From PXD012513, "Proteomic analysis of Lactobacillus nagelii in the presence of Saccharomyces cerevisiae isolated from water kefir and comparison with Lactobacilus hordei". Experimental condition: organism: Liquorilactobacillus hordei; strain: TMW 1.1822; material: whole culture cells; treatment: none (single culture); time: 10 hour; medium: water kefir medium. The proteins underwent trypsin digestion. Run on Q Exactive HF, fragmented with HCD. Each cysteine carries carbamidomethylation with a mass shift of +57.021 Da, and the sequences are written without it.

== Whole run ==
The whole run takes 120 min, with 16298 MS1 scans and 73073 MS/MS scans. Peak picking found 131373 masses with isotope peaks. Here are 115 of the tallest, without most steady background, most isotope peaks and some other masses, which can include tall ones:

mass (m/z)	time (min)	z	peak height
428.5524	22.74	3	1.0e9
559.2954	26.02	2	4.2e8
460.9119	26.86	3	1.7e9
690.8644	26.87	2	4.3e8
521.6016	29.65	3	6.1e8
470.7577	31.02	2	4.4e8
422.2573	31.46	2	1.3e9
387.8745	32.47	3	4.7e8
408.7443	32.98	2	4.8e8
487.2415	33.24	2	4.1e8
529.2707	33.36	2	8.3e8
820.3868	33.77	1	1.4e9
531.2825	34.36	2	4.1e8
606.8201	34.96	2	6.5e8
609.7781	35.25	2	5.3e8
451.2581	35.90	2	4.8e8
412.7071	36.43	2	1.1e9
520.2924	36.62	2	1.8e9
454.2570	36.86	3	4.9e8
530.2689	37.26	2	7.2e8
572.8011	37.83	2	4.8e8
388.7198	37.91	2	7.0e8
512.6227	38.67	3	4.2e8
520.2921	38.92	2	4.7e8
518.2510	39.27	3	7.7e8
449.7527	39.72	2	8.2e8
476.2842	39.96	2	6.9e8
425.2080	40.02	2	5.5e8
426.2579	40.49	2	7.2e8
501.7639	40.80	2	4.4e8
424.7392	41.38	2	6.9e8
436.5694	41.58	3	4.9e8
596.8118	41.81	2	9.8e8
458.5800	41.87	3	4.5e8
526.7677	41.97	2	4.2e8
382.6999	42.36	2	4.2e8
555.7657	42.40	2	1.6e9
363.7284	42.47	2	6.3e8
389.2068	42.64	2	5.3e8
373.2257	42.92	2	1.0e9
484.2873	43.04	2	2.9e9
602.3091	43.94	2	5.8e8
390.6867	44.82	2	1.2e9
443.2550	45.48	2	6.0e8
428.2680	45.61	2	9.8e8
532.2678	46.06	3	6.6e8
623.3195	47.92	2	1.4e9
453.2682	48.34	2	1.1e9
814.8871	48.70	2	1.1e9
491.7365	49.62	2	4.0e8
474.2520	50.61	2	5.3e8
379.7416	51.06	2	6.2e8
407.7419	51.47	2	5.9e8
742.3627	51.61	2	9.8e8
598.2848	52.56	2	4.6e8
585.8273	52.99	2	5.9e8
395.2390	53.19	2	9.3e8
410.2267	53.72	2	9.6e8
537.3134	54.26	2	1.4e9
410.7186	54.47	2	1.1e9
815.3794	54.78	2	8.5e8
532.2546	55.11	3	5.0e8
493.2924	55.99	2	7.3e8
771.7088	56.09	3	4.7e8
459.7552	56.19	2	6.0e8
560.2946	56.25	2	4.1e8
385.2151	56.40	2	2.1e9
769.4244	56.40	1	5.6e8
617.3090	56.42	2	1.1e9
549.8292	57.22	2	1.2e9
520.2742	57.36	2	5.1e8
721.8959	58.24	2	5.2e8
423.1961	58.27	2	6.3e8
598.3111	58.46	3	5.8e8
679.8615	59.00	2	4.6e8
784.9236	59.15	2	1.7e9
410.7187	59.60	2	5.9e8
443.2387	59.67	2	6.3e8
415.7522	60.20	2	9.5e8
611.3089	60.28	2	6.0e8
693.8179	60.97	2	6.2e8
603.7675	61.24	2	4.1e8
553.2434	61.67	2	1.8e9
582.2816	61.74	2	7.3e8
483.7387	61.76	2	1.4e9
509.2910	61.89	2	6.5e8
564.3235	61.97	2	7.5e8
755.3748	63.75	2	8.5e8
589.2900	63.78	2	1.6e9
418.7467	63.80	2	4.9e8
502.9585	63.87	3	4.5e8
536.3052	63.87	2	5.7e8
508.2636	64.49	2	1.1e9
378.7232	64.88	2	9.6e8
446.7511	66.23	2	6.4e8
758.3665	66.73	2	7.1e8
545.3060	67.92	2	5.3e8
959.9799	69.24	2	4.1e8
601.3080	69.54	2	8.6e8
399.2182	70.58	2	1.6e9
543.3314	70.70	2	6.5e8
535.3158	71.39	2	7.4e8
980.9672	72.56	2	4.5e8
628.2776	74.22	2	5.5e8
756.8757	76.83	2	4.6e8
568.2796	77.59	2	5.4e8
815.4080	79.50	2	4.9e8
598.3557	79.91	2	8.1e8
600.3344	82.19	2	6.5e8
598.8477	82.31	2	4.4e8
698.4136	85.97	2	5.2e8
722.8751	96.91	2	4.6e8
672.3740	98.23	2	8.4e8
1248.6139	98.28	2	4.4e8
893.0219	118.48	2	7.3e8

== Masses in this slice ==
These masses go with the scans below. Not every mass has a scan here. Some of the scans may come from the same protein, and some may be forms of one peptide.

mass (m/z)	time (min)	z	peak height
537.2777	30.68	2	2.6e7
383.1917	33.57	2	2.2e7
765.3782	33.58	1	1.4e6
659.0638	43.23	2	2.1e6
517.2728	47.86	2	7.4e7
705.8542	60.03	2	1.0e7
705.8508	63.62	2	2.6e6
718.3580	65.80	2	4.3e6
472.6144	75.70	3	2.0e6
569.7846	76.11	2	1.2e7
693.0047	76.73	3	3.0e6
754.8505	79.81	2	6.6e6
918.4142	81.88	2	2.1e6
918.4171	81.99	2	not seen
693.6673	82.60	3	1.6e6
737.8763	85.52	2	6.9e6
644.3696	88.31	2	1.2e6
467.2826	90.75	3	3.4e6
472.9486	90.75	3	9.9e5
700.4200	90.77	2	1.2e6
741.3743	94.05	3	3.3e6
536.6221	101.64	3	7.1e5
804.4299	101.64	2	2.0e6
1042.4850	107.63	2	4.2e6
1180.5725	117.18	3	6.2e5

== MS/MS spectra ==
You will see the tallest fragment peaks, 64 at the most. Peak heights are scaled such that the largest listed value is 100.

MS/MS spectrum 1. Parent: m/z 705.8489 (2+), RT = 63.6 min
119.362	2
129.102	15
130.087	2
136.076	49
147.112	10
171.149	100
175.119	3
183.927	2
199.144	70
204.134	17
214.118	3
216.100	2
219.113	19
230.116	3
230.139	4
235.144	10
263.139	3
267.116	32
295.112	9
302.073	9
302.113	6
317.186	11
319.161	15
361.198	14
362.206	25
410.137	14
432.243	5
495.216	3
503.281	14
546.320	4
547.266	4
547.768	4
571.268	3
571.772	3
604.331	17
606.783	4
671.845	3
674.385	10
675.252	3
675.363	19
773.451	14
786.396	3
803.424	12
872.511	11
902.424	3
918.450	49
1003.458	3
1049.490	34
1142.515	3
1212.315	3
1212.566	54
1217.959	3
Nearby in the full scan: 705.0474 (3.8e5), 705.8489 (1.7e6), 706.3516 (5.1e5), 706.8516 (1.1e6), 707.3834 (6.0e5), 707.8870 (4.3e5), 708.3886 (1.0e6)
Peak identities: 171.149 (a2) | 199.144 (b2) | 1212.566 (y11) | 136.076 (immonium Y) | 918.450 (y9) | 1049.490 (y10) | 267.116 (int(YM-CO)) | 362.206 (b3) | 675.363 (y7) | 604.331 (y6) | 204.134 (y2) | 319.161 (y3) | 129.102 (y1-H2O) | 410.137 (int(YMD)) | 503.281 (y5) | 803.424 (y8) | 147.112 (y1) | 235.144 (int(VY-CO)) | 295.112 (int(YM)) | 432.243 (y4) | 606.783 (y11++) | 263.139 (int(VY)) | 786.396 (y8-NH3) | 130.087 (y1-NH3)
Candidates: {"VVYMDQATALN[Deamidated]GK": "99%"}

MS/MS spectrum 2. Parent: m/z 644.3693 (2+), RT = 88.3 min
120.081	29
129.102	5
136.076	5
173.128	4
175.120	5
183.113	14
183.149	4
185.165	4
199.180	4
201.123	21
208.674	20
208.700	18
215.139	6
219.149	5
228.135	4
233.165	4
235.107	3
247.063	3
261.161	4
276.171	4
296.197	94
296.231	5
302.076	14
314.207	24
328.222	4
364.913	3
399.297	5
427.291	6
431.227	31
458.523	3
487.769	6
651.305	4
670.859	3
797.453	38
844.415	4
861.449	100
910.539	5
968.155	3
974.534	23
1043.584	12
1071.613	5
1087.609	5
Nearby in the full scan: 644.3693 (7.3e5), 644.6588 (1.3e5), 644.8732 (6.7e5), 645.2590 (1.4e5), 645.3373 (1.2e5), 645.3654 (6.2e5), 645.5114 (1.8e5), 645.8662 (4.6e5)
Peak identities: 861.449 (y7) | 296.197 (b3-H2O) | 797.453 (y7-CH4SO) | 431.227 (y7++) | 314.207 (b3) | 974.534 (y8) | 201.123 (b2) | 183.113 (b2-H2O) | 487.769 (y8++) | 215.139 (int(TI)) | 427.291 (b4) | 910.539 (y8-CH4SO) | 399.297 (a4) | 1087.609 (y9) | 175.120 (y1) | 328.222 (int(TIL)) | 173.128 (a2) | 651.305 (y5) | 844.415 (y7-NH3) | 276.171 (y2)
Candidates: {"VTILPLEM[Oxidation]VTR": "99%"}

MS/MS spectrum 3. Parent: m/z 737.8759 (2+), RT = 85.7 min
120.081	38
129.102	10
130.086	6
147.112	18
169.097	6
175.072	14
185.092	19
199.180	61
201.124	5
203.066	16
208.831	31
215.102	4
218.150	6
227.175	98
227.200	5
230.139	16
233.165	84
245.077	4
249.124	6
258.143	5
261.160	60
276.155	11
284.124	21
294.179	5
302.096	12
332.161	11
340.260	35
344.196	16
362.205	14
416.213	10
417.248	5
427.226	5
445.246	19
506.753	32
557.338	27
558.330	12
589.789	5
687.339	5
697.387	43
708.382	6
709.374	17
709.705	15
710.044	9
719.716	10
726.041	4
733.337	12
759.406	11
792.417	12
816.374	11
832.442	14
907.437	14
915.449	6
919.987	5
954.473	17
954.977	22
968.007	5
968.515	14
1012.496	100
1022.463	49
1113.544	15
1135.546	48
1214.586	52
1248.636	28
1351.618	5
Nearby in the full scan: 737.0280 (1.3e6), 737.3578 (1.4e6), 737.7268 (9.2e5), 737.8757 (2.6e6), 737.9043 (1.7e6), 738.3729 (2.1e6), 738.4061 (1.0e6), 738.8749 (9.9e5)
Peak identities: 1012.496 (y8) | 233.165 (a2) | 261.160 (b2) | 1214.586 (y10) | 120.081 (immonium F) | 506.753 (y8++) | 445.246 (b4-H2O) | 147.112 (y1) | 344.196 (b3-H2O) | 1113.544 (y9) | 362.205 (b3) | 816.374 (y6) | 129.102 (y1-H2O) | 915.449 (y7) | 130.086 (y1-NH3) | 294.179 (y2) | 687.339 (y5)
Candidates: {"IFTTPVEETYFK": "99%"}

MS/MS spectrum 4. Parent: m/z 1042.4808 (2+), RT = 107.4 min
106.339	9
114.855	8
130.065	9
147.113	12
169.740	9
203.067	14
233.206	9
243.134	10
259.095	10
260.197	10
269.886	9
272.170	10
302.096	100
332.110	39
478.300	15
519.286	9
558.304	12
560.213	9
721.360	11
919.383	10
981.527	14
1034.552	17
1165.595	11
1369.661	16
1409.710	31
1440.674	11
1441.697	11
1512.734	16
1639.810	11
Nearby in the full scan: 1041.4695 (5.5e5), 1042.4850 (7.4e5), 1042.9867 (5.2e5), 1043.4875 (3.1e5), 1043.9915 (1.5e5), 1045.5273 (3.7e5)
Peak identities: 332.110 (b3) | 1409.710 (y12) | 1034.552 (y9) | 478.300 (y4) | 203.067 (b2) | 147.113 (y1) | 1165.595 (y10) | 1639.810 (y14) | 260.197 (y2) | 919.383 (b8) | 560.213 (b5)
Candidates: {"SDELDDPFMNNSQIFALK": "99%"}

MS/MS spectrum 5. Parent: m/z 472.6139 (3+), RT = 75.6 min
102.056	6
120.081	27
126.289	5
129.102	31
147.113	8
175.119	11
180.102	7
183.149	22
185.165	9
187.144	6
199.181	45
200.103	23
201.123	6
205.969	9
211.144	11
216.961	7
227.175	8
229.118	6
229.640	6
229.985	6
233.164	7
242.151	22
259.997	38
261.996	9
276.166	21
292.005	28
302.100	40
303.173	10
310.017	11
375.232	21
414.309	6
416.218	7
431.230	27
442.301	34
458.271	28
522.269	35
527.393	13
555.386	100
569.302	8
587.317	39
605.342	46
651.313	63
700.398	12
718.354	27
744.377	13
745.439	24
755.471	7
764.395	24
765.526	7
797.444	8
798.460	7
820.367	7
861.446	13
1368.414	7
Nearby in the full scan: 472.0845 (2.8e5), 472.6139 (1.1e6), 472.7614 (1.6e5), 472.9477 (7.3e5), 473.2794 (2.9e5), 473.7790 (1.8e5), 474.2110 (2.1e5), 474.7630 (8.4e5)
Relative to scan 2, the neutral mass is about 128.10 Da heavier. Shared peaks include that scan's y1, y2, y5, y7 and y7++. Moved by the same mass: that scan's b3 to 442.301 (b4 here), b4 to 555.386 (b5 here).
Peak identities: 555.386 (b5) | 651.313 (y5) | 587.317 (y5-CH4SO) | 522.269 (y4) | 442.301 (b4) | 458.271 (y4-CH4SO) | 431.230 (y7++) | 764.395 (y6) | 375.232 (y3) | 276.166 (y2) | 861.446 (y7) | 527.393 (a5) | 700.398 (y6-CH4SO) | 211.144 (b2-NH3) | 175.119 (y1) | 797.444 (y7-CH4SO) | 765.526 (b7) | 414.309 (a4) | 102.056 (immonium E)
Candidates: {"KVTILPLEM[Oxidation]VTR": "99%"}

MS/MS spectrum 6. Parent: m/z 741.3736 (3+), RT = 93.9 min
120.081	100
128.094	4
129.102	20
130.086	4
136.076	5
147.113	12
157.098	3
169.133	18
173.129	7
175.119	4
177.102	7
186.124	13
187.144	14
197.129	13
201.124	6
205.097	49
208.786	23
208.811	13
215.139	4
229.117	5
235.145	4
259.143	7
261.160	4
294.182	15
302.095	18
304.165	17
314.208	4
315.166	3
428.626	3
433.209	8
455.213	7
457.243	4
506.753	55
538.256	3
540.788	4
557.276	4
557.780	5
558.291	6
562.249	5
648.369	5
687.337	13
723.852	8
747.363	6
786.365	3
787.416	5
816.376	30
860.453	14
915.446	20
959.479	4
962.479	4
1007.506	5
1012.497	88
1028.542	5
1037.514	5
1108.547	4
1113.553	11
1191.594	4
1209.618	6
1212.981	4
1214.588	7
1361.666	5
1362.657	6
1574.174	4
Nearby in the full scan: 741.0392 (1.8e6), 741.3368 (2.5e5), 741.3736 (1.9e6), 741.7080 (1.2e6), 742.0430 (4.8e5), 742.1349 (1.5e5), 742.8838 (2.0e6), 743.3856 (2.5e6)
Peak identities: 120.081 (immonium F) | 1012.497 (y8) | 506.753 (y8++) | 205.097 (b2) | 816.376 (y6) | 129.102 (y1-H2O) | 915.446 (y7) | 169.133 (int(PV-CO)) | 304.165 (b3) | 294.182 (y2) | 860.453 (b8) | 186.124 (int(GK)) | 687.337 (y5) | 197.129 (int(PV)) | 147.113 (y1) | 1113.553 (y9) | 433.209 (b4) | 455.213 (int(PVEE)) | 1214.588 (y10) | 177.102 (a2) | 558.291 (y4) | 747.363 (b7) | 201.124 (int(VE-CO)) | 1209.618 (b11) | 1361.666 (y11) | 229.117 (int(VE)) | 1007.506 (b9) | 562.249 (b5) | 136.076 (immonium Y) | 557.780 (y9++ isotope) | 1037.514 (y18++) | 959.479 (y16++) | 1191.594 (b11-H2O) | 457.243 (y3) | 557.276 (y9++) | 130.086 (y1-NH3) | 261.160 (int(IF)) | 315.166 (int(EGK)) | 157.098 (int(GV))
Candidates: {"FGVEEGKIFTTPVEETYFK selected as M+1": "99%"}

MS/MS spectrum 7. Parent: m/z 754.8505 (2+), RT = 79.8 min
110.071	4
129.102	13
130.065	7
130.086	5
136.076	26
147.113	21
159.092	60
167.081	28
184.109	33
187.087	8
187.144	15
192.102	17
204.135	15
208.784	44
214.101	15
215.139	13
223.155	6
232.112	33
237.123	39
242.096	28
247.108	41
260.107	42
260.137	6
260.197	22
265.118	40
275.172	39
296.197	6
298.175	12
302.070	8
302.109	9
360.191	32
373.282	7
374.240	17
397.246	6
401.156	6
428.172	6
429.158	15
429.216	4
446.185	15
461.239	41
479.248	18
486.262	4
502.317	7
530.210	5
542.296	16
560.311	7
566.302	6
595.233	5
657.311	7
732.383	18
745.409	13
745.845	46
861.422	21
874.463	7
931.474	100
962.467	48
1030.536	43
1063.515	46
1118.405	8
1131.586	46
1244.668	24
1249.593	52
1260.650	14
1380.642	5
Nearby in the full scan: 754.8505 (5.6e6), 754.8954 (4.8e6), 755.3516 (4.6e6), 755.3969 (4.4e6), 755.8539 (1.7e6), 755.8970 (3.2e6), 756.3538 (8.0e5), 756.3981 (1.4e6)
Peak identities: 159.092 (immonium W) | 1249.593 (y10) | 962.467 (y8) | 745.845 (precursor-H2O++) | 1063.515 (y9) | 260.107 (b2) | 232.112 (a2) | 242.096 (b2-H2O) | 260.197 (y2) | 861.422 (y7) | 147.113 (y1) | 732.383 (y6) | 446.185 (b3) | 429.158 (b3-NH3) | 129.102 (y1-H2O) | 1118.405 (b9-H2O) | 373.282 (y3) | 428.172 (b3-H2O) | 130.086 (y1-NH3) | 1380.642 (y11) | 530.210 (b4-NH3)
Candidates: {"QMWTTEDDEILK": "99%"}
Likely also present: YTLTVGEEELVAGK/2 at m/z 754.90, with 204.135 (y2) | 265.118 (b2) | 275.172 (y3) | 374.240 (y4) | 479.248 (b4) | 745.409 (y7) | 931.474 (y9) | 1030.536 (y10) | 1131.586 (y11) | 1244.668 (y12)

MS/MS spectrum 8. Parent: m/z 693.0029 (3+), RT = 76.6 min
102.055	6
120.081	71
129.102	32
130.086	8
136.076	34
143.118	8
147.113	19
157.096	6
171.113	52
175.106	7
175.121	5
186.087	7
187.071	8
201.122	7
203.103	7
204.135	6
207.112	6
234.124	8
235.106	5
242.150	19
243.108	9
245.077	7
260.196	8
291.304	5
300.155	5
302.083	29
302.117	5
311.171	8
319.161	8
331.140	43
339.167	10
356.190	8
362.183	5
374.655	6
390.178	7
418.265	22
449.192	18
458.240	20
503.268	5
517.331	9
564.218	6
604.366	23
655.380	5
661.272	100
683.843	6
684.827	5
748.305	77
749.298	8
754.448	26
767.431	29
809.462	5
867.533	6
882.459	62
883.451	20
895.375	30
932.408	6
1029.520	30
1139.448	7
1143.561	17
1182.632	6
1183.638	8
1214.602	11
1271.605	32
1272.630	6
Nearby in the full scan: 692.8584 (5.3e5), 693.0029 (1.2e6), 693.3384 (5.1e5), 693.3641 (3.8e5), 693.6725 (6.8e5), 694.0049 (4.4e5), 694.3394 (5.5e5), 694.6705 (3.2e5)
Peak identities: 661.272 (y5) | 748.305 (y6) | 120.081 (immonium F) | 331.140 (y5++) | 895.375 (y7) | 754.448 (b7) | 449.192 (y3) | 1183.638 (b11 isotope) | 1139.448 (y9) | 1182.632 (b11) | 102.055 (immonium E) | 374.655 (y6++) | 564.218 (y4) | 867.533 (b8) | 655.380 (b6) | 300.155 (int(GEI)) | 175.121 (y1)
Candidates: {"LKNGEIVLADEFSPDNCR": "99%"}
Likely also present: IGANFDYSVGTIK/2 at m/z 692.86, with 147.113 (y1) | 171.113 (b2) | 242.150 (b3) | 260.196 (y2) | 356.190 (b4) | 418.265 (y4) | 517.331 (y5) | 604.366 (y6) | 767.431 (y7) | 882.459 (y8) | 1029.520 (y9) | 1214.602 (y11)

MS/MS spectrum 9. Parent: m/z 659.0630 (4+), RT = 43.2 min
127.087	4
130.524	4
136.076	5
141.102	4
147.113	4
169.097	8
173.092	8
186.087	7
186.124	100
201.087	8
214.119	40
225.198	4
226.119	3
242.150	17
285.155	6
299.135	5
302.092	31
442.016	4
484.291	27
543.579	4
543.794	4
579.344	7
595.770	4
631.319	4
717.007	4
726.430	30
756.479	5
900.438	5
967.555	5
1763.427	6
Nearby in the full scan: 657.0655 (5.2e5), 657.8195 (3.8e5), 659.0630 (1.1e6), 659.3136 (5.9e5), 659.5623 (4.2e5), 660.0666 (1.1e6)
Peak identities: nothing assigned
Candidates: no confident match

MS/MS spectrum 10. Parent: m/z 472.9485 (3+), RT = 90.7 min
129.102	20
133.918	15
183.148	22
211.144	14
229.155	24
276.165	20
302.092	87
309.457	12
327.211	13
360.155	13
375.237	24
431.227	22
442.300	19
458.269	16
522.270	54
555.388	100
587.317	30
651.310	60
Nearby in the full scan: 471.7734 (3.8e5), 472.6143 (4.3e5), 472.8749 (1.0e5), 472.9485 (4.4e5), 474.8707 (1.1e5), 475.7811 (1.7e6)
Peak identities: 555.388 (b5) | 651.310 (y5) | 522.270 (y4) | 375.237 (y3) | 431.227 (y7++) | 276.165 (y2) | 442.300 (b4) | 458.269 (y4-CH4SO) | 211.144 (b2-NH3)
Candidates: {"KVTILPLEM[Oxidation]VTR selected as M+1": "99%"}

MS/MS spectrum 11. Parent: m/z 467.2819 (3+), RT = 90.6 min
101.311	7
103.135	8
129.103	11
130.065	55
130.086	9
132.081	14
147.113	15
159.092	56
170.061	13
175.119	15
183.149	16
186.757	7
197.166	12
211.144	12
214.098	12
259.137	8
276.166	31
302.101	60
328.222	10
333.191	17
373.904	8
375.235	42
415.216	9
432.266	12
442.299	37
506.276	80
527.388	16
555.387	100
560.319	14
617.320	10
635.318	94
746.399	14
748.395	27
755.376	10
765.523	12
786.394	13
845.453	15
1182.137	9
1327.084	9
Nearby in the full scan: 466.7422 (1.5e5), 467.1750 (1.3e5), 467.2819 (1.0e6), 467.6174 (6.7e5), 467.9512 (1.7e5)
Compared with scan 5, the neutral mass is about 16.00 Da lighter. Shared peaks include scan 5's b4, b5, b7, y1, y2 and y3. Moved by the same mass: scan 5's y4 to 506.276, y5 to 635.318, y6 to 748.395, y7 to 845.453.
Peak identities: 555.387 (b5) | 635.318 (y5) | 506.276 (y4) | 375.235 (y3) | 442.299 (b4) | 276.166 (y2) | 748.395 (y6) | 527.388 (a5) | 175.119 (y1) | 845.453 (y7) | 211.144 (b2-NH3) | 765.523 (b7) | 328.222 (int(TIL)) | 259.137 (y2-NH3)
Candidates: {"KVTILPLEMVTR": "99%"}

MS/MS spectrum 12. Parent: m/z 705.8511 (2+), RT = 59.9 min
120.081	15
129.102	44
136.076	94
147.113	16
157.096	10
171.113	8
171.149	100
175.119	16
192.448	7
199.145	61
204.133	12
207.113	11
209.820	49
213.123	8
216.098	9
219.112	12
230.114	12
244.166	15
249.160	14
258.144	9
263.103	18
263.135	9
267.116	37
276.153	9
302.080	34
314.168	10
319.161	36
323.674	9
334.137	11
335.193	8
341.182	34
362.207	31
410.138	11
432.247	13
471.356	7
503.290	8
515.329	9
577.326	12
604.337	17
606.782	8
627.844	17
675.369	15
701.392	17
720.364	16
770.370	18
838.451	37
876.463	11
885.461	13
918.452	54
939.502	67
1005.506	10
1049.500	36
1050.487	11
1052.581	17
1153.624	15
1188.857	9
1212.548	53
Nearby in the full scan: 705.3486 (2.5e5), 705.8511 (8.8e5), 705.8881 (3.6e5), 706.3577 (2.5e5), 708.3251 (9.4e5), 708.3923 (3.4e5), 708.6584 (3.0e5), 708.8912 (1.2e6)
The same precursor as scan 1, but 4 min earlier. The peaks in common include that scan's y4, y5, y6, y7, y9, y10, y11 and y11++.
Peak identities: 171.149 (a2) | 136.076 (immonium Y) | 199.145 (b2) | 918.452 (y9) | 1212.548 (y11) | 129.102 (y1-H2O) | 1049.500 (y10) | 319.161 (y3) | 362.207 (b3) | 604.337 (y6) | 147.113 (y1) | 675.369 (y7) | 432.247 (y4) | 204.133 (y2) | 410.138 (int(YMD)) | 606.782 (y11++) | 503.290 (y5)
Candidates: {"VVYMDQATALN[Deamidated]GK": "98%"}

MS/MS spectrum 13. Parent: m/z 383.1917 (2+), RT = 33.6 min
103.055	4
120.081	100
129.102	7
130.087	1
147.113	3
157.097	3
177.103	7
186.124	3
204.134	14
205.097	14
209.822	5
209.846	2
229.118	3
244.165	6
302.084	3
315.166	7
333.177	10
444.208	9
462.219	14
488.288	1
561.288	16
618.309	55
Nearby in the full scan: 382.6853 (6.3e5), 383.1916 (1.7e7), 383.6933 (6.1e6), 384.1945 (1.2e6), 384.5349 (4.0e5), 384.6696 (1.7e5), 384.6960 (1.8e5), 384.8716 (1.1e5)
Peak identities: 120.081 (immonium F) | 618.309 (y6) | 561.288 (y5) | 462.219 (y4) | 204.134 (y2) | 205.097 (b2) | 333.177 (y3) | 444.208 (y4-H2O) | 177.103 (a2) | 129.102 (y1-H2O) | 315.166 (y3-H2O) | 157.097 (int(GV)) | 186.124 (y2-H2O) | 229.118 (int(VE)) | 147.113 (y1) | 130.087 (y1-NH3)
Candidates: {"FGVEEGK": "99%"}

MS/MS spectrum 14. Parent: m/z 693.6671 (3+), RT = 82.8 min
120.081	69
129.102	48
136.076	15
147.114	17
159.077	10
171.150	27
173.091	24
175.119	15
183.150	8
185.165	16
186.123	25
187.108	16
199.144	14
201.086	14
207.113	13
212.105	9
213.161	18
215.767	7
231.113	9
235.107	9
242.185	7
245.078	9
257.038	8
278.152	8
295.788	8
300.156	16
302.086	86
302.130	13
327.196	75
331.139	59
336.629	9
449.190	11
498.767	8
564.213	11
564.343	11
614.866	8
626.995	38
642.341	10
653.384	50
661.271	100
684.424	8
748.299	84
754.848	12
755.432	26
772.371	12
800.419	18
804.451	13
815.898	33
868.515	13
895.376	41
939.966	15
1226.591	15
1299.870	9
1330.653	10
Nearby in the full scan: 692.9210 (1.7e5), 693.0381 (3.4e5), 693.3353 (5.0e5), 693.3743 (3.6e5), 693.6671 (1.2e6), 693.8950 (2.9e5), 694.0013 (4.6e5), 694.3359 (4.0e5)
Peak identities: 661.271 (y5) | 748.299 (y6) | 120.081 (immonium F) | 331.139 (y5++) | 895.376 (y7) | 755.432 (b7) | 300.156 (int(GEI)) | 175.119 (y1) | 868.515 (b8) | 449.190 (y3) | 564.213 (y4) | 242.185 (b2)
Candidates: {"LKN[Deamidated]GEIVLADEFSPDNCR selected as M+1": "90%"}

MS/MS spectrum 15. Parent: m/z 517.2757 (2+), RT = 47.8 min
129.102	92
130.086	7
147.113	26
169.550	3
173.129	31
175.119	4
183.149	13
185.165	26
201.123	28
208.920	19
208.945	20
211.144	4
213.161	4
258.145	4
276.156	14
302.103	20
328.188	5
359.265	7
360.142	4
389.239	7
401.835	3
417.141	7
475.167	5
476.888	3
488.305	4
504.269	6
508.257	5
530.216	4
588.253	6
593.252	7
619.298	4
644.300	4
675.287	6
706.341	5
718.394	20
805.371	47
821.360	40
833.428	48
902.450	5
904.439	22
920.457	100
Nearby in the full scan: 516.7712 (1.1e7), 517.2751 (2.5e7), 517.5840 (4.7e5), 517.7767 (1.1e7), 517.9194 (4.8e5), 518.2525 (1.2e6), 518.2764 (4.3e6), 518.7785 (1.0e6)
Peak identities: 920.457 (y8) | 129.102 (y1-H2O) | 833.428 (y7) | 173.129 (a2) | 201.123 (b2) | 147.113 (y1) | 185.165 (int(LV-CO)) | 718.394 (y6) | 130.086 (y1-NH3) | 359.265 (y3) | 675.287 (b6) | 902.450 (y8-H2O) | 475.167 (int(DTEE)) | 213.161 (int(LV)) | 488.305 (y4) | 360.142 (int(TEE))
Candidates: {"ISDTEELVK": "99%"}
Likely also present: KVWDDIEK/2 at m/z 516.77, with 276.156 (y2) | 389.239 (y3) | 504.269 (y4) | 644.300 (b5) | 805.371 (y6) | 904.439 (y7)

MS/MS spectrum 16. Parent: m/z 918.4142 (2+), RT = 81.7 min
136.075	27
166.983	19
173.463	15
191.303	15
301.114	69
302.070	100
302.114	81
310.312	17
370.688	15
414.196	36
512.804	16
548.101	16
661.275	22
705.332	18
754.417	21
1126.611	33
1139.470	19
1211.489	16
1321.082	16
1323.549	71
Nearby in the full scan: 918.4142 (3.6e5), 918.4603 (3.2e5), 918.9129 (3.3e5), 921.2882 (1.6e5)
Peak identities: 1323.549 (y11) | 301.114 (b3) | 414.196 (b4) | 661.275 (y5)
Candidates: {"NGEIVLADEFSPDNCR": "90%"}

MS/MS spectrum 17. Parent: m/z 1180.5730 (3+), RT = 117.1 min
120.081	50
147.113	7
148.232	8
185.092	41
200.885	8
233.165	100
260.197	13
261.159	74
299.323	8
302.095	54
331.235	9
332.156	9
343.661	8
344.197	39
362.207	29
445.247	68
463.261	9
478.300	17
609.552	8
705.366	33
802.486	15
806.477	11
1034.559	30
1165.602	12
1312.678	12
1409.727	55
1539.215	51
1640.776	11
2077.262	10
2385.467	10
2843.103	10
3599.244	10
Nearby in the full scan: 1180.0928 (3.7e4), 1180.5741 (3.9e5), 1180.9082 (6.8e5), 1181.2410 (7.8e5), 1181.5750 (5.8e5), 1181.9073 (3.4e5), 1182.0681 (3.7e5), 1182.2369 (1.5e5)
Compared with scan 4, this peptide measures about 1455.75 Da heavier. Shared peaks include that scan's y1, y2, y4, y9, y10 and y12.
Peak identities: 233.165 (a2) | 261.159 (b2) | 445.247 (b4-H2O) | 1409.727 (y12) | 1539.215 (y26++) | 120.081 (immonium F) | 344.197 (b3-H2O) | 705.366 (y12++) | 1034.559 (y9) | 362.207 (b3) | 478.300 (y4) | 260.197 (y2) | 1165.602 (y10) | 1312.678 (y11) | 806.477 (y7) | 1640.776 (b28++) | 331.235 (y3) | 463.261 (b4) | 147.113 (y1)
Candidates: {"IFTTPVEETYFKSDELDDPFMNNSQIFALK": "90%"}

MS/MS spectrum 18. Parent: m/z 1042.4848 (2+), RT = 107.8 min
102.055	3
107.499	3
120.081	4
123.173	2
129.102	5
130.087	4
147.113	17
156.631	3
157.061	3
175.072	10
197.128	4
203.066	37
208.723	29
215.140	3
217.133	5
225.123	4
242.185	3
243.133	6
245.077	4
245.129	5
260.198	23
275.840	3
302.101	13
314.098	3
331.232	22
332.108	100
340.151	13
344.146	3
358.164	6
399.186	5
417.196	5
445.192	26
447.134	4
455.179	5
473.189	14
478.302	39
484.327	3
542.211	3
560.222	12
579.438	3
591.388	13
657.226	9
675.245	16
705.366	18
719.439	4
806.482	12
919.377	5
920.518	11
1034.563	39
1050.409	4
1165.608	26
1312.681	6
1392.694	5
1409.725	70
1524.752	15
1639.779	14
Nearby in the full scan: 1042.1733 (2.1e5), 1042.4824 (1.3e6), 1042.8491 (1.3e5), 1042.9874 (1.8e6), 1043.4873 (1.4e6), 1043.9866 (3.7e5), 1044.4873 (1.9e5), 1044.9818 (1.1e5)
The same precursor as scan 4 and at about the same time. The peaks in common include that scan's b8, y1, y2, y4, y9, y10, y12 and y14.
Peak identities: 332.108 (b3) | 1409.725 (y12) | 1034.563 (y9) | 478.302 (y4) | 203.066 (b2) | 1165.608 (y10) | 445.192 (b4) | 260.198 (y2) | 331.232 (y3) | 705.366 (y12++) | 147.113 (y1) | 675.245 (b6) | 1524.752 (y13) | 1639.779 (y14) | 473.189 (int(DELD)) | 591.388 (y5) | 560.222 (b5) | 806.482 (y7) | 920.518 (y8) | 175.072 (a2) | 657.226 (b6-H2O) | 243.133 (int(EL)) | 1312.681 (y11) | 919.377 (b8) | 245.129 (int(PF)) | 1392.694 (y12-NH3) | 417.196 (a4) | 129.102 (y1-H2O) | 217.133 (int(PF-CO)) | 245.077 (int(DE)) | 120.081 (immonium F) | 1050.409 (b9) | 719.439 (y6) | 130.087 (y1-NH3) | 225.123 (int(EL-H2O)) | 542.211 (b5-H2O) | 344.146 (int(LDD)) | 215.140 (int(EL-CO)) | 242.185 (y2-H2O) | 102.055 (immonium E) | 314.098 (b3-H2O)
Candidates: {"SDELDDPFMNNSQIFALK": "99%"}

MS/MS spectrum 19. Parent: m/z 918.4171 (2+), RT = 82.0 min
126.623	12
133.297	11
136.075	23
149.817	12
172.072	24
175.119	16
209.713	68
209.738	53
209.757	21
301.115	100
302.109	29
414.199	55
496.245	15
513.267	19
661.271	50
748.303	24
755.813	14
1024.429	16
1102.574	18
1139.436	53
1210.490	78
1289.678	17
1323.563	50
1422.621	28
The same precursor as scan 16 and at about the same time. The peaks in common include that scan's b3, b4, y5 and y11.
Peak identities: 301.115 (b3) | 1210.490 (y10) | 414.199 (b4) | 1139.436 (y9) | 1323.563 (y11) | 661.271 (y5) | 1422.621 (y12) | 748.303 (y6) | 172.072 (b2) | 513.267 (b5) | 175.119 (y1) | 1024.429 (y8) | 496.245 (b5-NH3)
Candidates: {"NGEIVLADEFSPDNCR": "99%"}

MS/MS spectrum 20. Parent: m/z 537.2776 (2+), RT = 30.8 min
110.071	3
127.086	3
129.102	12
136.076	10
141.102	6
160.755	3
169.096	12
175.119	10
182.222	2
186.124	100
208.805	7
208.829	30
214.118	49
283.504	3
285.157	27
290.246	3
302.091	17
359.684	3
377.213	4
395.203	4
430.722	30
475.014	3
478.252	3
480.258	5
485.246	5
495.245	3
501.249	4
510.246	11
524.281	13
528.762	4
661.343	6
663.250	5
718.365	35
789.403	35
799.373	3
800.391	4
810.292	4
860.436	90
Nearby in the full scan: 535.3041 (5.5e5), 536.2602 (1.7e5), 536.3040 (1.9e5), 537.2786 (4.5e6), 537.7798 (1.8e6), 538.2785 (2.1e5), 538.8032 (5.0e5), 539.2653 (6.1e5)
Peak identities: 186.124 (a2) | 860.436 (y8) | 214.118 (b2) | 789.403 (y7) | 718.365 (y6) | 430.722 (y8++) | 285.157 (b3) | 524.281 (y4) | 175.119 (y1) | 661.343 (y5) | 480.258 (y9++) | 377.213 (y3) | 528.762 (precursor-NH3++) | 395.203 (y7++) | 359.684 (y6++) | 110.071 (immonium H)
Candidates: {"NVAAGHFTTR": "99%"}

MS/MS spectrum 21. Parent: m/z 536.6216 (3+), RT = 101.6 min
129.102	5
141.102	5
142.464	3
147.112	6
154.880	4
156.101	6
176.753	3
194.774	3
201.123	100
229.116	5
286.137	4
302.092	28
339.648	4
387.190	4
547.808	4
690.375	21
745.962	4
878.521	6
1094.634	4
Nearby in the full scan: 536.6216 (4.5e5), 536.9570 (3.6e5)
Peak identities: 201.123 (a2) | 690.375 (y12++) | 878.521 (y7) | 147.112 (y1) | 229.116 (b2) | 129.102 (y1-H2O) | 286.137 (b3) | 547.808 (y9++)
Candidates: {"DIGDLTDVYKEVLK": "90%"}

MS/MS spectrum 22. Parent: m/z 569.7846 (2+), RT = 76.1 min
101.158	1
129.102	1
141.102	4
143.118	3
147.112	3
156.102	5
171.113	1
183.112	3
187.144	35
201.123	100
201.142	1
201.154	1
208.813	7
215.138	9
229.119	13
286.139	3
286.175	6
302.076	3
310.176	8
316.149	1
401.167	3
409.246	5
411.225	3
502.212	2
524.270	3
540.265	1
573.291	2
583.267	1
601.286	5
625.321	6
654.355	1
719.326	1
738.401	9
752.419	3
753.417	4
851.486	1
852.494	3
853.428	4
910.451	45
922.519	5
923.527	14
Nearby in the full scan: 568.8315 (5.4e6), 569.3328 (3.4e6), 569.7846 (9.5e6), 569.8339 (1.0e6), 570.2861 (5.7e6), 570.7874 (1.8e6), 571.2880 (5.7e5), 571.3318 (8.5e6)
Against scan 21, this peptide measures about 469.29 Da lighter. The peaks in common include that scan's b2, b3 and y1.
Peak identities: 201.123 (a2) | 910.451 (y8) | 229.119 (b2) | 738.401 (y6) | 310.176 (y2) | 625.321 (y5) | 409.246 (y3) | 853.428 (y7) | 401.167 (b4) | 147.112 (y1) | 524.270 (y4) | 286.139 (b3) | 143.118 (int(IG-CO)) | 171.113 (int(IG)) | 129.102 (y1-H2O) | 316.149 (int(TDV))
Candidates: {"DIGDLTDVYK": "99%"}
Likely also present: TIAVVIETYK/2 at m/z 568.83, with 215.138 (b2) | 286.175 (b3) | 411.225 (y3) | 540.265 (y4) | 752.419 (y6) | 851.486 (y7) | 922.519 (y8)

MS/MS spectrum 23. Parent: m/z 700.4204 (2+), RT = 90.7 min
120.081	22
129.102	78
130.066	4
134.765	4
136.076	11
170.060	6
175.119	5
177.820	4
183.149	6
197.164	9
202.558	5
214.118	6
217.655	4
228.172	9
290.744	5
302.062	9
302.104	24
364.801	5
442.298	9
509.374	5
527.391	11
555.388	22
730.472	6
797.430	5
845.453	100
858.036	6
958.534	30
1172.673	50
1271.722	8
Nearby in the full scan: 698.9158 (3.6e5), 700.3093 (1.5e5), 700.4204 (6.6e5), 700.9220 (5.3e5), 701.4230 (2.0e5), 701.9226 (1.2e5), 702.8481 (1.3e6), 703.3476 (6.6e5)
The same neutral mass as scan 11, at another charge and at about the same time. The peaks in common include scan 11's b4, b5, y1 and y7.
Peak identities: 845.453 (y7) | 1172.673 (y10) | 958.534 (y8) | 555.388 (b5) | 527.391 (a5) | 442.298 (b4) | 228.172 (b2) | 1271.722 (y11) | 175.119 (y1)
Candidates: {"KVTILPLEMVTR": "90%"}

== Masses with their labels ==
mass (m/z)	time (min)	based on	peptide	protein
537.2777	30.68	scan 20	NVAAGHFTTR	purC
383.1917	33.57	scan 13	FGVEEGK	purC
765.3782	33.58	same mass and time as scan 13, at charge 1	FGVEEGK	purC
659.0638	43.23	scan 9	no label	-
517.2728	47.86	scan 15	ISDTEELVK	purC
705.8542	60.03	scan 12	VVYMDQATALN[Deamidated]GK	purC
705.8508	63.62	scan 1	VVYMDQATALN[Deamidated]GK	purC
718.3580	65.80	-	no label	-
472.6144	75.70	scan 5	KVTILPLEM[Oxidation]VTR	purC
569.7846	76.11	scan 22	DIGDLTDVYK	purC
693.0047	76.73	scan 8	LKNGEIVLADEFSPDNCR	purC
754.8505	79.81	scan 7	QMWTTEDDEILK	purC
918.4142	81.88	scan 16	NGEIVLADEFSPDNCR	purC
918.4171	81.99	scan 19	NGEIVLADEFSPDNCR	purC
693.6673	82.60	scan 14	LKN[Deamidated]GEIVLADEFSPDNCR selected as M+1	purC
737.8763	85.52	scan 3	IFTTPVEETYFK	purC
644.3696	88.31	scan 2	VTILPLEM[Oxidation]VTR	purC
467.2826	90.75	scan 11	KVTILPLEMVTR	purC
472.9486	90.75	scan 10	KVTILPLEM[Oxidation]VTR selected as M+1	purC
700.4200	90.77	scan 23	KVTILPLEMVTR	purC
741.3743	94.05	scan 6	FGVEEGKIFTTPVEETYFK selected as M+1	purC
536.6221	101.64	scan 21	DIGDLTDVYKEVLK	purC
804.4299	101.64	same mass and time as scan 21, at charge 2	DIGDLTDVYKEVLK	purC
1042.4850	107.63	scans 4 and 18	SDELDDPFMNNSQIFALK	purC
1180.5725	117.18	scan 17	IFTTPVEETYFKSDELDDPFMNNSQIFALK	purC

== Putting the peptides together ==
- Scans 1, 2, 3, 4, 5, 6, 7, 8, 10, 11, 12, 13, 14, 15, 16, 17, 18, 19, 20, 21, 22 and 23: 15 peptides of Phosphoribosylaminoimidazole-succinocarboxamide synthase (purC, A0A3Q8C907, Liquorilactobacillus hordei). These scans cover residues 12-36, 72-139, 181-198 and 216-229 of its 239 residues.